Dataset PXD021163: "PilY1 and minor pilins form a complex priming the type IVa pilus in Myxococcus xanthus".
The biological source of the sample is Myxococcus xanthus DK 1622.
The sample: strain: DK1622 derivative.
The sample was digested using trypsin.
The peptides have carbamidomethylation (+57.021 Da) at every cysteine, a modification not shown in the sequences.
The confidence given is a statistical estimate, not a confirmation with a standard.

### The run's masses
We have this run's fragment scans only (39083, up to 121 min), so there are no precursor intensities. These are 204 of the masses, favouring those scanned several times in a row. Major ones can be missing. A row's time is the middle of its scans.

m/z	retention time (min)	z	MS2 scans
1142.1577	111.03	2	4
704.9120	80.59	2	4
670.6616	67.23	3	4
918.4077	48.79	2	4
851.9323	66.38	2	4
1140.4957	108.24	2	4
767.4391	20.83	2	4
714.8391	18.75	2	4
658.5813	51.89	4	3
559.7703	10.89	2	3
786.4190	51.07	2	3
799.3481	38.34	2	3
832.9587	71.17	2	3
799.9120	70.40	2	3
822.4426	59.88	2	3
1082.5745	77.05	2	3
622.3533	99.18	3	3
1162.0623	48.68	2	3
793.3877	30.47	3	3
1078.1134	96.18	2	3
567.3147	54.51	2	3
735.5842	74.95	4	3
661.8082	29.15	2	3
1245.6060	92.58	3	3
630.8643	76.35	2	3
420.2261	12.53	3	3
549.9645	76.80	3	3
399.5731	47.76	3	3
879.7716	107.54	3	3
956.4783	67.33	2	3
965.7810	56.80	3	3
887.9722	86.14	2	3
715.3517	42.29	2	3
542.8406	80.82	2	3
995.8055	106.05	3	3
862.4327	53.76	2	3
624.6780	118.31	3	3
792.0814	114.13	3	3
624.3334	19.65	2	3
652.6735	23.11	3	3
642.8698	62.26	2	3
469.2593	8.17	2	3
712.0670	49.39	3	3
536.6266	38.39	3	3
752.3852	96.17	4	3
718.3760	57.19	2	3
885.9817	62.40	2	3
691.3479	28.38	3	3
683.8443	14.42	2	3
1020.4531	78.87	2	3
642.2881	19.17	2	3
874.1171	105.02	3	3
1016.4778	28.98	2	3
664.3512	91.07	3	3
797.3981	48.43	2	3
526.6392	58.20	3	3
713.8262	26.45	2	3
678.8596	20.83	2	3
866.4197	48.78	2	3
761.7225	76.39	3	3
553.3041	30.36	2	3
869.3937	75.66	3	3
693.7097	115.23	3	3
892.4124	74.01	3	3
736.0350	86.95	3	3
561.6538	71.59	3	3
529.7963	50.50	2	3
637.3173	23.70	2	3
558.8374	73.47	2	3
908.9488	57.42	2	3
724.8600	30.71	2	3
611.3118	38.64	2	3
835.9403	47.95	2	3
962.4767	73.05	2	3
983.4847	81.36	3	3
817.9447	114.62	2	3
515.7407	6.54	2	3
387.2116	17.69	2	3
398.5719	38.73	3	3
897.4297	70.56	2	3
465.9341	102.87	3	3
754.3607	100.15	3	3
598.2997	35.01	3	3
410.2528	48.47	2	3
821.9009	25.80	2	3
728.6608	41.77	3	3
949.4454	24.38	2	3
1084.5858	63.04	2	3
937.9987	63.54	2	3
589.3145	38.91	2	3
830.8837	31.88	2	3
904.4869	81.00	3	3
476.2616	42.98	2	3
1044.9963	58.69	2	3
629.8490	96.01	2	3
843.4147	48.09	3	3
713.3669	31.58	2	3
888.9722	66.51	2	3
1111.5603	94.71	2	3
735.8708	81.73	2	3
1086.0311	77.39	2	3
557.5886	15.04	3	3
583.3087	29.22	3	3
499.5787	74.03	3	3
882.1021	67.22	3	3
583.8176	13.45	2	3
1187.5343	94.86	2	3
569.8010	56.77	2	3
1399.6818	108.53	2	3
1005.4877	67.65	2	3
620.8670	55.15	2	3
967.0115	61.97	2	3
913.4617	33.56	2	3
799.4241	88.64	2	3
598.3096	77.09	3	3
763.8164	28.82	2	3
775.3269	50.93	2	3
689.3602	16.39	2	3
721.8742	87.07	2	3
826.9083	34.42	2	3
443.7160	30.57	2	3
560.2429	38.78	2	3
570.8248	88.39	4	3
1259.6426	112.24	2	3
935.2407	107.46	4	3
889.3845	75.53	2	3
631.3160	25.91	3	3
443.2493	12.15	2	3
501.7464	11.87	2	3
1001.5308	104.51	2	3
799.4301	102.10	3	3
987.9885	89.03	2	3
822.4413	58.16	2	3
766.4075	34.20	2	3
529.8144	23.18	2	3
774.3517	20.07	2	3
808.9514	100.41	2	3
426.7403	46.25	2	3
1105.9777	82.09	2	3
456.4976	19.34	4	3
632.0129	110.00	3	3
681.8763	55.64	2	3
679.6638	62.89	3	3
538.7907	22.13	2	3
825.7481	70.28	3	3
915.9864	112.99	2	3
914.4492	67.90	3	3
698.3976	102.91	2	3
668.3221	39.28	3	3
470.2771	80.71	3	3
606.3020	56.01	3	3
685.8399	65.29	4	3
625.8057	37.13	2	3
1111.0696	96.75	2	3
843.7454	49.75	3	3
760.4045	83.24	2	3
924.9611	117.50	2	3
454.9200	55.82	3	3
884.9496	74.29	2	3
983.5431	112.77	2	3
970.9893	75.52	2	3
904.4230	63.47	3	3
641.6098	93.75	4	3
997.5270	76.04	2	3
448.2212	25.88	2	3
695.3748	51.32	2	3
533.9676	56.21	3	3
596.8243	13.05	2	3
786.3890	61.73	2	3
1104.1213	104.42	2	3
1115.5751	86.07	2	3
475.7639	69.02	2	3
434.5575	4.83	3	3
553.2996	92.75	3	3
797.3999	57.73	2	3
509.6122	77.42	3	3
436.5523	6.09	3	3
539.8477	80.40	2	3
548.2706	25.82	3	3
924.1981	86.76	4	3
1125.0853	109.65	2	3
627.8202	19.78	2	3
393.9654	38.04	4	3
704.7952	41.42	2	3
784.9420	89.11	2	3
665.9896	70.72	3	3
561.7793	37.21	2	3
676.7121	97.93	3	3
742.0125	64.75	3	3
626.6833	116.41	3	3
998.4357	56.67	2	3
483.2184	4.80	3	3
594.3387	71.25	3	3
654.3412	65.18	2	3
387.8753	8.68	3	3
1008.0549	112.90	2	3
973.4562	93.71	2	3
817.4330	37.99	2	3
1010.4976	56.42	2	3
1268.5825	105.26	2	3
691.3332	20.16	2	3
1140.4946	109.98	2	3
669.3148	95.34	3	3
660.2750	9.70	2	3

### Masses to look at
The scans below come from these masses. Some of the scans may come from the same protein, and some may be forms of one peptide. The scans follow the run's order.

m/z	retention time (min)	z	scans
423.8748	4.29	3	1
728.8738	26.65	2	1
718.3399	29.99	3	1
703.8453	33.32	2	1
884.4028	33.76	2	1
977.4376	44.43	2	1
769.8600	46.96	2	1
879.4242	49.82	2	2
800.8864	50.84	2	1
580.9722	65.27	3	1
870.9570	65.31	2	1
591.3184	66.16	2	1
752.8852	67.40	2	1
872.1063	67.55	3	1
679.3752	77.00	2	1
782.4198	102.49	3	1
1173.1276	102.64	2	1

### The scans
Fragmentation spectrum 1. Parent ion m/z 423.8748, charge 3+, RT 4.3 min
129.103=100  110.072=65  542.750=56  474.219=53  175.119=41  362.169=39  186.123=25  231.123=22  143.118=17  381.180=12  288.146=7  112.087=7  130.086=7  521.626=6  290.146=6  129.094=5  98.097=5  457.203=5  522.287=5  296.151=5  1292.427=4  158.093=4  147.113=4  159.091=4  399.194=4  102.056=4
Marked peaks: 102.056 [imm(E)] | 110.072 [imm(H)] | 112.087 [imm(R-NH3)] | 158.093 [y1-NH3] | 159.091 [imm(W)] | 175.119 [y1] | 186.123 [b2] | 288.146 [y4++] | 290.146 [y2] | 362.169 [y8+++] | 381.180 [y6++] | 474.219 [y7++] | 542.750 [y8++]
Peptide candidates:
* GKHWADREDR, 0.99

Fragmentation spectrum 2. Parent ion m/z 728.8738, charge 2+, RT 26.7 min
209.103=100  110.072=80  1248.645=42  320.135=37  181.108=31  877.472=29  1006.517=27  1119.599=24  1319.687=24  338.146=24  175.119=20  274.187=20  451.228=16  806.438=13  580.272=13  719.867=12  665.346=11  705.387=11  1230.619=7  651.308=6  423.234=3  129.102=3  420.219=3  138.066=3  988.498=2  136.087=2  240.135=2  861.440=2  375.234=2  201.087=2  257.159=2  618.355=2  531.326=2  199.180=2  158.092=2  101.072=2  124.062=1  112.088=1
Marked peaks: 110.072 [imm(H)] | 112.088 [imm(R-NH3)] | 158.092 [y1-NH3] | 175.119 [y1] | 181.108 [a2] | 201.087 [internal AE] | 209.103 [b2] | 257.159 [y2-NH3] | 274.187 [y2] | 320.135 [b3-H2O] | 338.146 [b3] | 375.234 [y3] | 423.234 [a4] | 451.228 [b4] | 531.326 [y5] | 580.272 [b5] | 618.355 [y6] | 651.308 [b6] | 705.387 [y7] | 719.867 [precursor-H2O++] | 806.438 [y8] | 877.472 [y9] | 988.498 [y10-H2O] | 1006.517 [y10] | 1119.599 [y11] | 1230.619 [y12-H2O] | 1248.645 [y12] | 1319.687 [y13]
Peptide candidates:
* HAELEATSSGVTVR, 0.99

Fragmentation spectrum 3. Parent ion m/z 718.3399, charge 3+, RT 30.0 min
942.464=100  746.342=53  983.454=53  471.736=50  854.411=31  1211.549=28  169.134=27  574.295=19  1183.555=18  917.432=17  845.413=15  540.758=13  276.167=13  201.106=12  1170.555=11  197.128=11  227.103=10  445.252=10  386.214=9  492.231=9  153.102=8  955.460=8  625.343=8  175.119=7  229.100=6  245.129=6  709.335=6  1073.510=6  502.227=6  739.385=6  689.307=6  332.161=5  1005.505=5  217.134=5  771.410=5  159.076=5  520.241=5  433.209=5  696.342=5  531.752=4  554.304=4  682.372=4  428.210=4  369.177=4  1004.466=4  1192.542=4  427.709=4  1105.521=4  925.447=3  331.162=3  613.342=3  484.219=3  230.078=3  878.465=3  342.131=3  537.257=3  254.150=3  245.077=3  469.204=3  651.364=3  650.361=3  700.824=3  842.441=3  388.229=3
Marked peaks: 159.076 [b2] | 169.134 [internal PV-CO] | 175.119 [y1] | 197.128 [internal PV] | 201.106 [internal PM-CO] | 227.103 [internal EP] | 229.100 [internal PM] | 230.078 [internal GGD] | 245.077 [internal DE] | 254.150 [internal PVG] | 342.131 [internal DEP] | 369.177 [internal PVGD] | 386.214 [b4] | 388.229 [y4] | 427.709 [b10++] | 428.210 [b10++ isotope] | 445.252 [y5] | 469.204 [internal PAAGGD] | 471.736 [y10++] | 492.231 [b11++] | 531.752 [b12-H2O++] | 537.257 [y11++] | 540.758 [b12++] | 554.304 [b6] | 574.295 [y6] | 625.343 [b7] | 739.385 [b9] | 746.342 [y8] | 845.413 [y9] | 854.411 [b10] | 942.464 [y10] | 955.460 [a11] | 983.454 [b11] | 1073.510 [y11] | 1170.555 [y12] | 1183.555 [a13] | 1211.549 [b13]
Peptide candidates:
* SAARPAAGGDEPMPVGDEGGGVR, 0.99

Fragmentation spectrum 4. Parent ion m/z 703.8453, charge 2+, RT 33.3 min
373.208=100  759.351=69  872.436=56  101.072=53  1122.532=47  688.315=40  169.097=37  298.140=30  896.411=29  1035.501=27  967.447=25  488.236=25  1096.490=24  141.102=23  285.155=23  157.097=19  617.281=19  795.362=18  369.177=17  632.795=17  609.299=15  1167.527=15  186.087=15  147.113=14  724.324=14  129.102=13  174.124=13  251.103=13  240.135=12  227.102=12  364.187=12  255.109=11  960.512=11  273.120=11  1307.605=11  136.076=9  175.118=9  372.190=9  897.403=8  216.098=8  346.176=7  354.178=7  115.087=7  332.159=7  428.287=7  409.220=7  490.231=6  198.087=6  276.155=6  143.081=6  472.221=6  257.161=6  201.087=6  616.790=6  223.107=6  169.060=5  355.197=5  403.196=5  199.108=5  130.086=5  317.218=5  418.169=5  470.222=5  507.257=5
Marked peaks: 101.072 [imm(Q)] | 115.087 [internal AA-CO] | 129.102 [a2] | 130.086 [y1-NH3] | 136.076 [imm(Y)] | 143.081 [internal AA] | 147.113 [y1] | 157.097 [b2] | 186.087 [internal GQ] | 198.087 [internal QS-H2O] | 199.108 [internal PE-CO] | 201.087 [internal AE] | 216.098 [internal QS] | 223.107 [internal SY-CO] | 227.102 [internal PE] | 251.103 [internal SY] | 255.109 [internal GQS-H2O] | 257.161 [a3] | 273.120 [internal GQS] | 276.155 [y2] | 285.155 [b3] | 346.176 [internal SYL-H2O] | 354.178 [b4-H2O] | 355.197 [y3-H2O] | 364.187 [internal SYL] | 372.190 [b4] | 373.208 [y3] | 470.222 [y4-H2O] | 488.236 [y4] | 616.790 [y11-H2O++] | 617.281 [y5] | 688.315 [y6] | 759.351 [y7] | 872.436 [y8] | 1035.501 [y9] | 1122.532 [y10] | 1307.605 [y12]
Peptide candidates:
* VGQSYLAAEDPEK, 0.99

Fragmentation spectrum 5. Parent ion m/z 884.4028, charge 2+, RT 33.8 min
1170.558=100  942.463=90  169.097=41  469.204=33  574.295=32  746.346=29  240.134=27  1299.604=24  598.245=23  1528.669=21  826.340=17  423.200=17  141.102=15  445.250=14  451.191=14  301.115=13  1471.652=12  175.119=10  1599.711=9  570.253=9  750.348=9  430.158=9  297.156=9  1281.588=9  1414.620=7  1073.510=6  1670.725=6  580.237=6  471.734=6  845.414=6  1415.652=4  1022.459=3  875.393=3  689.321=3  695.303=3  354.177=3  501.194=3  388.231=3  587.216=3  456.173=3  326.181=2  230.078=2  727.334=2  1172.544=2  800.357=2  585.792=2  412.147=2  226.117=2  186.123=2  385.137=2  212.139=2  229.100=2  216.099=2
Compared with scan 3, the neutral mass is about 385.21 Da lighter. Recurring here: that scan's y5, y6, y8, y9, y10, y10++, y11 and y12. Moved by the same mass: that scan's b6 to 169.097 (b2 here), b7 to 240.134 (b3 here), b9 to 354.177 (b5 here), b10 to 469.204 (b6 here), b11 to 598.245 (b7 here).
Marked peaks: 141.102 [a2] | 169.097 [b2] | 175.119 [y1] | 212.139 [a3] | 229.100 [internal PM] | 230.078 [internal GGD] | 240.134 [b3] | 297.156 [b4] | 301.115 [internal AGGD] | 326.181 [a5] | 354.177 [b5] | 388.231 [y4] | 445.250 [y5] | 451.191 [b6-H2O] | 469.204 [b6] | 471.734 [y10++] | 570.253 [a7] | 574.295 [y6] | 580.237 [b7-H2O] | 598.245 [b7] | 689.321 [y7] | 695.303 [b8] | 746.346 [y8] | 800.357 [y17++] | 826.340 [b9] | 845.414 [y9] | 875.393 [precursor-H2O++] | 942.463 [y10] | 1022.459 [b11] | 1073.510 [y11] | 1170.558 [y12] | 1281.588 [y13-H2O] | 1299.604 [y13] | 1414.620 [y14] | 1471.652 [y15] | 1528.669 [y16] | 1599.711 [y17]
Peptide candidates:
* PAAGGDEPMPVGDEGGGVR, 0.99

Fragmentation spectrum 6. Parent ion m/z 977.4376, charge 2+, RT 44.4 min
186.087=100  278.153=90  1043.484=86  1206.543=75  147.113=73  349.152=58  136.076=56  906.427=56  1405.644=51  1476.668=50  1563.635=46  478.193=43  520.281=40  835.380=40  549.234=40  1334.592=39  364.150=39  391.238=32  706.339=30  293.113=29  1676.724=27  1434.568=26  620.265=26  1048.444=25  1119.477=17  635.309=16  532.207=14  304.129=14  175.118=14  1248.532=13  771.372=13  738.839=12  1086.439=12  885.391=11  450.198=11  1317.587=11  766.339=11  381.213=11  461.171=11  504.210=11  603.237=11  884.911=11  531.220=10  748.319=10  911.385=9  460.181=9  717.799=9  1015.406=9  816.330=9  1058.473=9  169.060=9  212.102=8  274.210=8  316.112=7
Marked peaks: 136.076 [imm(Y)] | 147.113 [y1] | 169.060 [b2-NH3] | 186.087 [b2] | 278.153 [y2] | 293.113 [internal YE] | 316.112 [internal EAD] | 349.152 [b3] | 364.150 [internal YEA] | 391.238 [y3] | 450.198 [a4] | 460.181 [b4-H2O] | 461.171 [b4-NH3] | 478.193 [b4] | 520.281 [y4] | 531.220 [b5-H2O] | 532.207 [b5-NH3] | 549.234 [b5] | 603.237 [b6-NH3] | 620.265 [b6] | 635.309 [y5] | 706.339 [y6] | 717.799 [b13++] | 738.839 [y13++] | 748.319 [b7] | 835.380 [y7] | 884.911 [y15++] | 906.427 [y8] | 911.385 [b8] | 1043.484 [y9] | 1048.444 [b9] | 1119.477 [b10] | 1206.543 [y10] | 1248.532 [b11] | 1317.587 [y11-NH3] | 1334.592 [y11] | 1405.644 [y12] | 1434.568 [b13] | 1476.668 [y13] | 1563.635 [b14] | 1676.724 [b15]
Peptide candidates:
* ANYEAAQYHAEADELMK, 0.99

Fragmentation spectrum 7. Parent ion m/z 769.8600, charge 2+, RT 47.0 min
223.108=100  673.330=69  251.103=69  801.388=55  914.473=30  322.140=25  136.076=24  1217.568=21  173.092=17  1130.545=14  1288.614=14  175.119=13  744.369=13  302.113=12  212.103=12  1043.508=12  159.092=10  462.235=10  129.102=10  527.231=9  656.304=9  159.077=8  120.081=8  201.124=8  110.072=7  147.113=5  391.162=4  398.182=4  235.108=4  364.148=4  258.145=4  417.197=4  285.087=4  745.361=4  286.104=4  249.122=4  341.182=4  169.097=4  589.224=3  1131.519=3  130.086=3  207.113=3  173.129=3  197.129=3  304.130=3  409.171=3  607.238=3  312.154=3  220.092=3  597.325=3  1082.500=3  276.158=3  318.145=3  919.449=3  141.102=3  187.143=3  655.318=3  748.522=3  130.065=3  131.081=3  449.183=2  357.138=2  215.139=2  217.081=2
Marked peaks: 129.102 [y1-H2O] | 130.086 [y1-NH3] | 131.081 [internal AS-CO] | 136.076 [imm(Y)] | 141.102 [internal AP-CO] | 147.113 [y1] | 159.077 [internal AS] | 159.092 [imm(W)] | 169.097 [internal AP] | 207.113 [internal YA-CO] | 212.103 [internal PN] | 217.081 [internal SE] | 223.108 [a2] | 235.108 [internal YA] | 251.103 [b2] | 258.145 [y2-H2O] | 276.158 [y2] | 304.130 [b3-H2O] | 322.140 [b3] | 391.162 [b4-H2O] | 398.182 [internal PNW] | 409.171 [b4] | 417.197 [internal SSEL] | 462.235 [y3] | 607.238 [b6-H2O] | 655.318 [y5-H2O] | 656.304 [y5-NH3] | 673.330 [y5] | 744.369 [y6] | 801.388 [y7] | 914.473 [y8] | 1043.508 [y9] | 1130.545 [y10] | 1217.568 [y11] | 1288.614 [y12]
Peptide candidates:
* SYASSELGAPNWEK, 0.99

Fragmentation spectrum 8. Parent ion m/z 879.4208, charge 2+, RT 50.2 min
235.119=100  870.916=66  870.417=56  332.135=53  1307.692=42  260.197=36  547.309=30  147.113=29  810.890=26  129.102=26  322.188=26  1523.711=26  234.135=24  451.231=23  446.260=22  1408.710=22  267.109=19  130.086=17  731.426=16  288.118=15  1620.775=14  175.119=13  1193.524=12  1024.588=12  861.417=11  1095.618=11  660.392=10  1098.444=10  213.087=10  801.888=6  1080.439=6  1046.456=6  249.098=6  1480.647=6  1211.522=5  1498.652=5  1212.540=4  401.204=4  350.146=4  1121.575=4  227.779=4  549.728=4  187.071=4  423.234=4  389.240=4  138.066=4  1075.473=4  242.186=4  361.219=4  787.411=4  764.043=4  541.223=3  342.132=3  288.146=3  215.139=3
Marked peaks: 129.102 [y1-H2O] | 130.086 [y1-NH3] | 147.113 [y1] | 187.071 [internal GE] | 213.087 [internal PD] | 215.139 [internal IT] | 235.119 [b2] | 242.186 [y2-H2O] | 260.197 [y2] | 288.118 [internal GTE] | 332.135 [b3-H2O] | 350.146 [b3] | 389.240 [y3] | 401.204 [internal ITGE] | 446.260 [y4] | 547.309 [y5] | 549.728 [b10++] | 660.392 [y6] | 731.426 [y7] | 801.888 [y15-H2O++] | 810.890 [y15++] | 870.417 [precursor-H2O++] | 870.916 [precursor-NH3++] | 1080.439 [b10-H2O] | 1098.444 [b10] | 1121.575 [y10] | 1193.524 [b11-H2O] | 1211.522 [b11] | 1408.710 [y13] | 1480.647 [b14-H2O] | 1498.652 [b14] | 1523.711 [y14] | 1620.775 [y15]
Peptide candidates:
* HPDGTENEFAITGELK, 0.99

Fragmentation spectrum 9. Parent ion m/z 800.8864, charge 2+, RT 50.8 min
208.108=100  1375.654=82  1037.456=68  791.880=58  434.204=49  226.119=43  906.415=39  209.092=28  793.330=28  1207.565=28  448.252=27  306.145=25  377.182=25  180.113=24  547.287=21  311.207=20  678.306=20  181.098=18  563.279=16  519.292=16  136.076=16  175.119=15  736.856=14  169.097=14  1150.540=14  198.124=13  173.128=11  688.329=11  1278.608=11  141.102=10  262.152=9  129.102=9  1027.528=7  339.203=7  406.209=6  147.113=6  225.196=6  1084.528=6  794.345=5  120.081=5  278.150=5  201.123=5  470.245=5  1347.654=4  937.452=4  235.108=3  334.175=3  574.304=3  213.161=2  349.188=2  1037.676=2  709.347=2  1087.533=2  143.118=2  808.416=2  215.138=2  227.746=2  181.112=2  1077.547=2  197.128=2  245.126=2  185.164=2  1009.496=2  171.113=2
Marked peaks: 141.102 [internal PA-CO] | 143.118 [internal GI-CO] | 169.097 [internal PA] | 171.113 [internal GI] | 175.119 [y1] | 198.124 [a2] | 208.108 [b2-H2O] | 209.092 [b2-NH3] | 226.119 [b2] | 245.126 [y2-NH3] | 262.152 [y2] | 306.145 [b3-NH3] | 339.203 [internal PAGI] | 377.182 [b4-NH3] | 434.204 [b5-NH3] | 448.252 [y4] | 470.245 [internal PAGIM] | 547.287 [b6-NH3] | 563.279 [y5] | 678.306 [y6] | 688.329 [y13++] | 736.856 [y14++] | 791.880 [precursor-H2O++] | 793.330 [y7] | 906.415 [y8] | 1037.456 [y9] | 1150.540 [y10] | 1207.565 [y11] | 1278.608 [y12] | 1375.654 [y13]
Peptide candidates:
* QPPAGIMLDDDSVSR, 0.99

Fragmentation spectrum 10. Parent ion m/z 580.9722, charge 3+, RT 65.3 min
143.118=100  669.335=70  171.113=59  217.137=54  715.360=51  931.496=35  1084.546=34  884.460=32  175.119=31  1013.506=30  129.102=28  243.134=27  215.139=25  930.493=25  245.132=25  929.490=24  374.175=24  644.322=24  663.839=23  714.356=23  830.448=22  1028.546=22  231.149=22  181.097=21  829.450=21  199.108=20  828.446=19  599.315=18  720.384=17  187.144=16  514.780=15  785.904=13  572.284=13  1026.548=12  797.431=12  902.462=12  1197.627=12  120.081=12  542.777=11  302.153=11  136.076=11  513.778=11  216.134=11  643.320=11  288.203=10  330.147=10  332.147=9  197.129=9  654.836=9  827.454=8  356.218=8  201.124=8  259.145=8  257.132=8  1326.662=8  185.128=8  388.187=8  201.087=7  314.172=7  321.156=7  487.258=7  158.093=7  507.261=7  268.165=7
Marked peaks: 120.081 [imm(F)] | 136.076 [imm(Y)] | 143.118 [a2] | 158.093 [y1-NH3] | 171.113 [b2] | 175.119 [y1] | 185.128 [internal LA] | 201.087 [internal AE] | 215.139 [internal LE-CO] | 216.134 [internal SK] | 217.137 [internal ML-CO] | 243.134 [internal LE] | 245.132 [internal ML] | 302.153 [b3] | 314.172 [internal ELA] | 321.156 [y2-NH3] | 356.218 [internal LEL] | 374.175 [internal MLE] | 487.258 [internal MLEL] | 507.261 [y8++] | 542.777 [y9++] | 572.284 [y4] | 599.315 [y10++] | 654.836 [y11-H2O++] | 663.839 [y11++] | 669.335 [y5] | 720.384 [y12++] | 785.904 [y13++] | 797.431 [y6] | 884.460 [y7] | 1013.506 [y8] | 1084.546 [y9] | 1197.627 [y10] | 1326.662 [y11]
Peptide candidates:
* AVMLELAESKPSFYR, 0.99

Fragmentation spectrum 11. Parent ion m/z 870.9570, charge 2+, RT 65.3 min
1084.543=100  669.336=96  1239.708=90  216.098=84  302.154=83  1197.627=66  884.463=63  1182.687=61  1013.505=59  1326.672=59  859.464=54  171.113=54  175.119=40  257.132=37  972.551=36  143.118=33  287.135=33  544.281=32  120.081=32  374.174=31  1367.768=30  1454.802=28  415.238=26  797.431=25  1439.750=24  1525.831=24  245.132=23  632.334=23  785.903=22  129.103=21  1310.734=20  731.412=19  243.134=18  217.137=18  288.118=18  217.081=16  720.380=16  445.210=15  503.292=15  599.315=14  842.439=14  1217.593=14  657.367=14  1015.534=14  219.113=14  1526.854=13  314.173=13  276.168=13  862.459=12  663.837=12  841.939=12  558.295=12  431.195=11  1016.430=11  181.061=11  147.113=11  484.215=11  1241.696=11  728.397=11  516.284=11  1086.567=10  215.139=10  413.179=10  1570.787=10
Same neutral mass as scan 10, at another charge and at about the same time. The peaks in common include scan 10's y8, y9, y10, y10++, y11, y11++, y12++ and y13++.
Marked peaks: 120.081 [imm(F)] | 143.118 [a2] | 171.113 [b2] | 175.119 [y1] | 215.139 [internal LE-CO] | 217.081 [internal ES] | 217.137 [internal ML-CO] | 243.134 [internal LE] | 245.132 [internal ML] | 288.118 [internal AES] | 302.154 [b3] | 314.173 [internal ELA] | 374.174 [internal MLE] | 415.238 [b4] | 516.284 [a5] | 544.281 [b5] | 599.315 [y10++] | 657.367 [b6] | 663.837 [y11++] | 669.336 [y5] | 720.380 [y12++] | 728.397 [b7] | 785.903 [y13++] | 797.431 [y6] | 884.463 [y7] | 1013.505 [y8] | 1084.543 [y9] | 1197.627 [y10] | 1326.672 [y11] | 1439.750 [y12] | 1570.787 [y13]
Peptide candidates:
* AVMLELAESKPSFYR, 0.99

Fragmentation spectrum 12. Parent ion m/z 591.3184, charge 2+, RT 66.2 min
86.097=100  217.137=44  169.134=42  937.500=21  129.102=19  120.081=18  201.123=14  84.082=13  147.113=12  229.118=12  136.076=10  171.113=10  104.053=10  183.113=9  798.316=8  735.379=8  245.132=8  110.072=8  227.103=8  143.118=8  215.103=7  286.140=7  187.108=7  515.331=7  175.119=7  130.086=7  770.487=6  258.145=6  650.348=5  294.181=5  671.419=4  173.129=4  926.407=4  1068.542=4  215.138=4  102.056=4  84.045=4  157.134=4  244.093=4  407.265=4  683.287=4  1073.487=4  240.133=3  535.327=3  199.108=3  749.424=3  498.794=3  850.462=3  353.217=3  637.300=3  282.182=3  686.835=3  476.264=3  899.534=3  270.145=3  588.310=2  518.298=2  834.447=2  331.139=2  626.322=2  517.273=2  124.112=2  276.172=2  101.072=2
Marked peaks: 84.045 [imm(Q-NH3)] | 84.082 [imm(K-NH3)] | 86.097 [imm(L/I)] | 101.072 [imm(Q)] | 104.053 [imm(M)] | 120.081 [imm(F)] | 129.102 [y1-H2O] | 130.086 [y1-NH3] | 147.113 [y1] | 173.129 [internal TV-CO] | 183.113 [internal TV-H2O] | 187.108 [internal VD-CO] | 201.123 [internal TV] | 215.103 [internal VD] | 217.137 [a2] | 244.093 [internal DQ] | 245.132 [b2] | 276.172 [y2-H2O] | 294.181 [y2] | 407.265 [y3] | 518.298 [y4-NH3] | 535.327 [y4] | 650.348 [y5] | 749.424 [y6] | 850.462 [y7] | 937.500 [y8] | 1068.542 [y9]
Peptide candidates:
* IMSTVDQLFK, 0.99

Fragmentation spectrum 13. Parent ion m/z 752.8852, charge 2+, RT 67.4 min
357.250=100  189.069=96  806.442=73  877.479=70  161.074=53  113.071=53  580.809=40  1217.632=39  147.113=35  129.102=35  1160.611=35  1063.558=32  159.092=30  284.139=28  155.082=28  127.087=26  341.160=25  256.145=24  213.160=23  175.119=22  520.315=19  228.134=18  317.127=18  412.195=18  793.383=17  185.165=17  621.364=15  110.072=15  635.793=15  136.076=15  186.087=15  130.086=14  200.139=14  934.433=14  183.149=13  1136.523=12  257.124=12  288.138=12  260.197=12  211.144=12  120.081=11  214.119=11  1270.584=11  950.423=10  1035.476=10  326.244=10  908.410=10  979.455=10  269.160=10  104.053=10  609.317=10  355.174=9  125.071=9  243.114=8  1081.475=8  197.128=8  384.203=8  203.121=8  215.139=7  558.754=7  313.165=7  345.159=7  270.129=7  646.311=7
Marked peaks: 104.053 [imm(M)] | 127.087 [internal GP-CO] | 129.102 [y1-H2O] | 130.086 [y1-NH3] | 136.076 [imm(Y)] | 147.113 [y1] | 155.082 [internal GP] | 159.092 [imm(W)] | 161.074 [a2] | 183.149 [internal PL-CO] | 186.087 [internal GQ] | 189.069 [b2] | 211.144 [internal PL] | 256.145 [internal PW-CO] | 257.124 [internal AGQ] | 260.197 [y2] | 270.129 [b3-H2O] | 284.139 [internal PW] | 288.138 [b3] | 341.160 [internal GPW] | 345.159 [b4] | 355.174 [internal PWA] | 357.250 [y3] | 412.195 [internal GPWA] | 520.315 [y4] | 580.809 [y10++] | 609.317 [y11++] | 621.364 [y5] | 806.442 [y7] | 877.479 [y8] | 1063.558 [y9] | 1160.611 [y10] | 1217.632 [y11]
Peptide candidates:
* GMVGPWAGQTYPLK, 0.99

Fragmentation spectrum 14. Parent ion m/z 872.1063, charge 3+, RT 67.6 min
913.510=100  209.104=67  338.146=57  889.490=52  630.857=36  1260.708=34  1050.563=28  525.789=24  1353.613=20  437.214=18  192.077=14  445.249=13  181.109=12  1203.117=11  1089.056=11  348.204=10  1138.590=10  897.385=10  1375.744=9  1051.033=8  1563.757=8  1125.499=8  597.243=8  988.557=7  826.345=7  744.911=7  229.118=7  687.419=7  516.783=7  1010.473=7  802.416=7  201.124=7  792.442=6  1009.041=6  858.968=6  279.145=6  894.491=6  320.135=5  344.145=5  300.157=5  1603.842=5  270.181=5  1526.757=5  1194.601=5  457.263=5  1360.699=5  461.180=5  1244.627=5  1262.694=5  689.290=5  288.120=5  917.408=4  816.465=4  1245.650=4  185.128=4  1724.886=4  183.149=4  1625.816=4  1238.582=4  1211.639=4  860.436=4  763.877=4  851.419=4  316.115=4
Marked peaks: 181.109 [a2] | 185.128 [internal AL] | 201.124 [internal EV-CO] | 209.104 [b2] | 229.118 [internal EV] | 300.157 [internal ALD] | 320.135 [b3-H2O] | 338.146 [b3] | 344.145 [internal DLD] | 348.204 [internal PIH] | 437.214 [b4] | 457.263 [y8++] | 461.180 [internal CTQA] | 516.783 [y9-H2O++] | 525.789 [y9++] | 597.243 [b5] | 630.857 [y11++] | 687.419 [y6] | 744.911 [y13++] | 802.416 [y14++] | 816.465 [y7] | 826.345 [b7] | 858.968 [y15++] | 894.491 [y16++] | 897.385 [b8] | 913.510 [y8] | 1009.041 [y18++] | 1010.473 [b9] | 1050.563 [y9] | 1089.056 [y19++] | 1125.499 [b10] | 1138.590 [y20++] | 1194.601 [y21-NH3++] | 1203.117 [y21++] | 1238.582 [b11] | 1260.708 [y11] | 1353.613 [b12] | 1375.744 [y12] | 1563.757 [b14] | 1603.842 [y14]
Peptide candidates:
* AHEVCTQALDLDPIHPEANTLIR as its M+1 isotope, 0.99

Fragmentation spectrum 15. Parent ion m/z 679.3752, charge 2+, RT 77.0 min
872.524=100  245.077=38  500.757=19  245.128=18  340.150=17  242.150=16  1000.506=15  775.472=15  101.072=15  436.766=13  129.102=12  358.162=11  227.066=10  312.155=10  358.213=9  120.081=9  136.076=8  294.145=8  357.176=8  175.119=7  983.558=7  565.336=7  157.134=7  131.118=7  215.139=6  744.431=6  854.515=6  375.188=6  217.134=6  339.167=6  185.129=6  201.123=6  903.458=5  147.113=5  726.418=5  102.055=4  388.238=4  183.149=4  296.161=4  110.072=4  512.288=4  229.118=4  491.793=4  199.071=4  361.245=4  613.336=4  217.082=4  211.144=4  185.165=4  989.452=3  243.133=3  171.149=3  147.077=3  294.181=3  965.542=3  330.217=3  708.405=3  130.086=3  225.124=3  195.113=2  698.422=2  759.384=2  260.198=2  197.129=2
Marked peaks: 101.072 [imm(Q)] | 102.055 [a1] | 120.081 [imm(F)] | 129.102 [y1-H2O] | 130.086 [y1-NH3] | 147.113 [y1] | 183.149 [internal PL-CO] | 195.113 [internal PP] | 197.129 [internal TL-H2O] | 201.123 [internal DL-CO] | 211.144 [internal PL] | 215.139 [internal TL] | 217.082 [a2] | 227.066 [b2-H2O] | 229.118 [internal DL] | 242.150 [internal LQ] | 245.077 [b2] | 260.198 [y2] | 340.150 [b3-H2O] | 357.176 [internal DLQ] | 358.162 [b3] | 361.245 [y3] | 388.238 [y7++] | 436.766 [y8++] | 491.793 [y9-H2O++] | 512.288 [internal PPLGF] | 565.336 [y5] | 613.336 [internal PPLGFT] | 775.472 [y7] | 854.515 [y8-H2O] | 872.524 [y8] | 983.558 [y9-NH3]
Peptide candidates:
* EDLQPPLGFTLK, 0.99

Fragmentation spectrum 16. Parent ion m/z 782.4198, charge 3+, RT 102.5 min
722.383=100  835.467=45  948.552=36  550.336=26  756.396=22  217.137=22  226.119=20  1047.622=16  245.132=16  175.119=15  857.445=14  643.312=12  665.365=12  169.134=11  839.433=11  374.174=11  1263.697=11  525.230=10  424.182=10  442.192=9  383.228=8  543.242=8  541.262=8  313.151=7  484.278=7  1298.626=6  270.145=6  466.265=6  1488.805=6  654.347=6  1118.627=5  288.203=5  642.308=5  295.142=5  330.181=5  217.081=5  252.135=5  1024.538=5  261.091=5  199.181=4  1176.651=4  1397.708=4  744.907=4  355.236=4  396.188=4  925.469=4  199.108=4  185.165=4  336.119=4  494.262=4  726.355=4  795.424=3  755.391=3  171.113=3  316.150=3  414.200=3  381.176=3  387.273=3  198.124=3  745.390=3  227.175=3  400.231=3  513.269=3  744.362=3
Marked peaks: 171.113 [internal LG] | 175.119 [y1] | 198.124 [internal PQ-CO] | 199.108 [internal PT] | 199.181 [internal LL-CO] | 217.081 [internal SE] | 217.137 [a2] | 226.119 [internal PQ] | 227.175 [internal LL] | 245.132 [b2] | 252.135 [internal PTA-H2O] | 261.091 [internal ME] | 270.145 [internal PTA] | 288.203 [y2] | 295.142 [internal PQS-H2O] | 313.151 [internal PQS] | 316.150 [internal SEV] | 336.119 [internal GDY] | 374.174 [b3] | 383.228 [internal PTAL] | 387.273 [y3] | 414.200 [internal TPQS] | 442.192 [internal PQSE] | 466.265 [y8-NH3++] | 484.278 [internal PTALT] | 541.262 [internal PQSEV] | 550.336 [y4] | 643.312 [b6] | 654.347 [internal PQSEVL] | 665.365 [y5] | 722.383 [y6] | 744.907 [y13++] | 756.396 [b7] | 795.424 [y14++] | 835.467 [y7] | 839.433 [b8-H2O] | 857.445 [b8] | 948.552 [y8] | 1047.622 [y9] | 1263.697 [y11] | 1298.626 [b12] | 1397.708 [b13] | 1488.805 [y13]
Peptide candidates:
* IMEPTALTPQSEVLLGDYVLR, 0.99

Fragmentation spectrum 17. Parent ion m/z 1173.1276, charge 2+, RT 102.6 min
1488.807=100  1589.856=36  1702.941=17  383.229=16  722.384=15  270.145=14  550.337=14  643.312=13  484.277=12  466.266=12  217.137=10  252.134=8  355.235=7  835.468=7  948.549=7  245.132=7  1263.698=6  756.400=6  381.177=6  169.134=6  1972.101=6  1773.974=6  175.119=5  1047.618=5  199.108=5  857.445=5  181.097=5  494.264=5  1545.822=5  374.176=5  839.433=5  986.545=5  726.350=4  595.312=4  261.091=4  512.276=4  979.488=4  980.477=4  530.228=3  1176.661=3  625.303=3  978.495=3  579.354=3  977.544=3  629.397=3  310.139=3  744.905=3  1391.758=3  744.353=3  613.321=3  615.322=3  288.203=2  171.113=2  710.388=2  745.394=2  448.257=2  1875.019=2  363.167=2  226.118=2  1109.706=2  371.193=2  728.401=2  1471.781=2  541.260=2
The same neutral mass as scan 16, at another charge and at about the same time. The peaks in common include scan 16's y4, y6, y7, y8, y9, y11, y13 and y13++.
Marked peaks: 171.113 [internal LG] | 175.119 [y1] | 181.097 [internal PT-H2O] | 199.108 [internal PT] | 217.137 [a2] | 226.118 [internal PQ] | 245.132 [b2] | 252.134 [internal PTA-H2O] | 261.091 [internal ME] | 270.145 [internal PTA] | 288.203 [y2] | 374.176 [b3] | 383.229 [internal PTAL] | 484.277 [internal PTALT] | 541.260 [internal PQSEV] | 550.337 [y4] | 615.322 [a6] | 625.303 [b6-H2O] | 643.312 [b6] | 722.384 [y6] | 728.401 [a7] | 744.905 [y13++] | 756.400 [b7] | 835.468 [y7] | 839.433 [b8-H2O] | 857.445 [b8] | 948.549 [y8] | 977.544 [y18-H2O++] | 986.545 [y18++] | 1047.618 [y9] | 1176.661 [y10] | 1263.698 [y11] | 1391.758 [y12] | 1471.781 [y13-NH3] | 1488.807 [y13] | 1589.856 [y14] | 1702.941 [y15] | 1773.974 [y16] | 1875.019 [y17] | 1972.101 [y18]
Peptide candidates:
* IMEPTALTPQSEVLLGDYVLR, 0.99

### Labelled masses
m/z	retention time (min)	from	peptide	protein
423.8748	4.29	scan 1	GKHWADREDR	FHA domain/tetratricopeptide repeat protein (Q1D7R2)
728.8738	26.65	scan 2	HAELEATSSGVTVR	FHA domain/tetratricopeptide repeat protein (Q1D7R2)
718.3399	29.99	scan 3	SAARPAAGGDEPMPVGDEGGGVR	FHA domain/tetratricopeptide repeat protein (Q1D7R2)
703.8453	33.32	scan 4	VGQSYLAAEDPEK	FHA domain/tetratricopeptide repeat protein (Q1D7R2)
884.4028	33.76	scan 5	PAAGGDEPMPVGDEGGGVR	FHA domain/tetratricopeptide repeat protein (Q1D7R2)
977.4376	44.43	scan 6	ANYEAAQYHAEADELMK	FHA domain/tetratricopeptide repeat protein (Q1D7R2)
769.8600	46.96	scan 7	SYASSELGAPNWEK	FHA domain/tetratricopeptide repeat protein (Q1D7R2)
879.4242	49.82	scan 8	HPDGTENEFAITGELK	FHA domain/tetratricopeptide repeat protein (Q1D7R2)
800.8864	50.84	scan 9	QPPAGIMLDDDSVSR	FHA domain/tetratricopeptide repeat protein (Q1D7R2)
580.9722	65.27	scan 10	AVMLELAESKPSFYR	FHA domain/tetratricopeptide repeat protein (Q1D7R2)
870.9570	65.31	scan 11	AVMLELAESKPSFYR	FHA domain/tetratricopeptide repeat protein (Q1D7R2)
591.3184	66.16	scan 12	IMSTVDQLFK	FHA domain/tetratricopeptide repeat protein (Q1D7R2)
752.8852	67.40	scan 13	GMVGPWAGQTYPLK	FHA domain/tetratricopeptide repeat protein (Q1D7R2)
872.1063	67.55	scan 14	AHEVCTQALDLDPIHPEANTLIR as its M+1 isotope	FHA domain/tetratricopeptide repeat protein (Q1D7R2)
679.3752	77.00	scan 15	EDLQPPLGFTLK	FHA domain/tetratricopeptide repeat protein (Q1D7R2)
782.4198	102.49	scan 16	IMEPTALTPQSEVLLGDYVLR	FHA domain/tetratricopeptide repeat protein (Q1D7R2)
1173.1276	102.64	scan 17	IMEPTALTPQSEVLLGDYVLR	FHA domain/tetratricopeptide repeat protein (Q1D7R2)

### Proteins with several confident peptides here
- Scans 1, 2, 3, 4, 5, 6, 7, 8, 9, 10, 11, 12, 13, 14, 15, 16 and 17: 15 peptides of FHA domain/tetratricopeptide repeat protein (MXAN_3108, Q1D7R2). These scans cover residues 8-23, 71-91, 105-127, 178-191, 199-213, 215-228, 349-385, 478-489, 581-620, 634-648 and 663-672 of its 743 residues.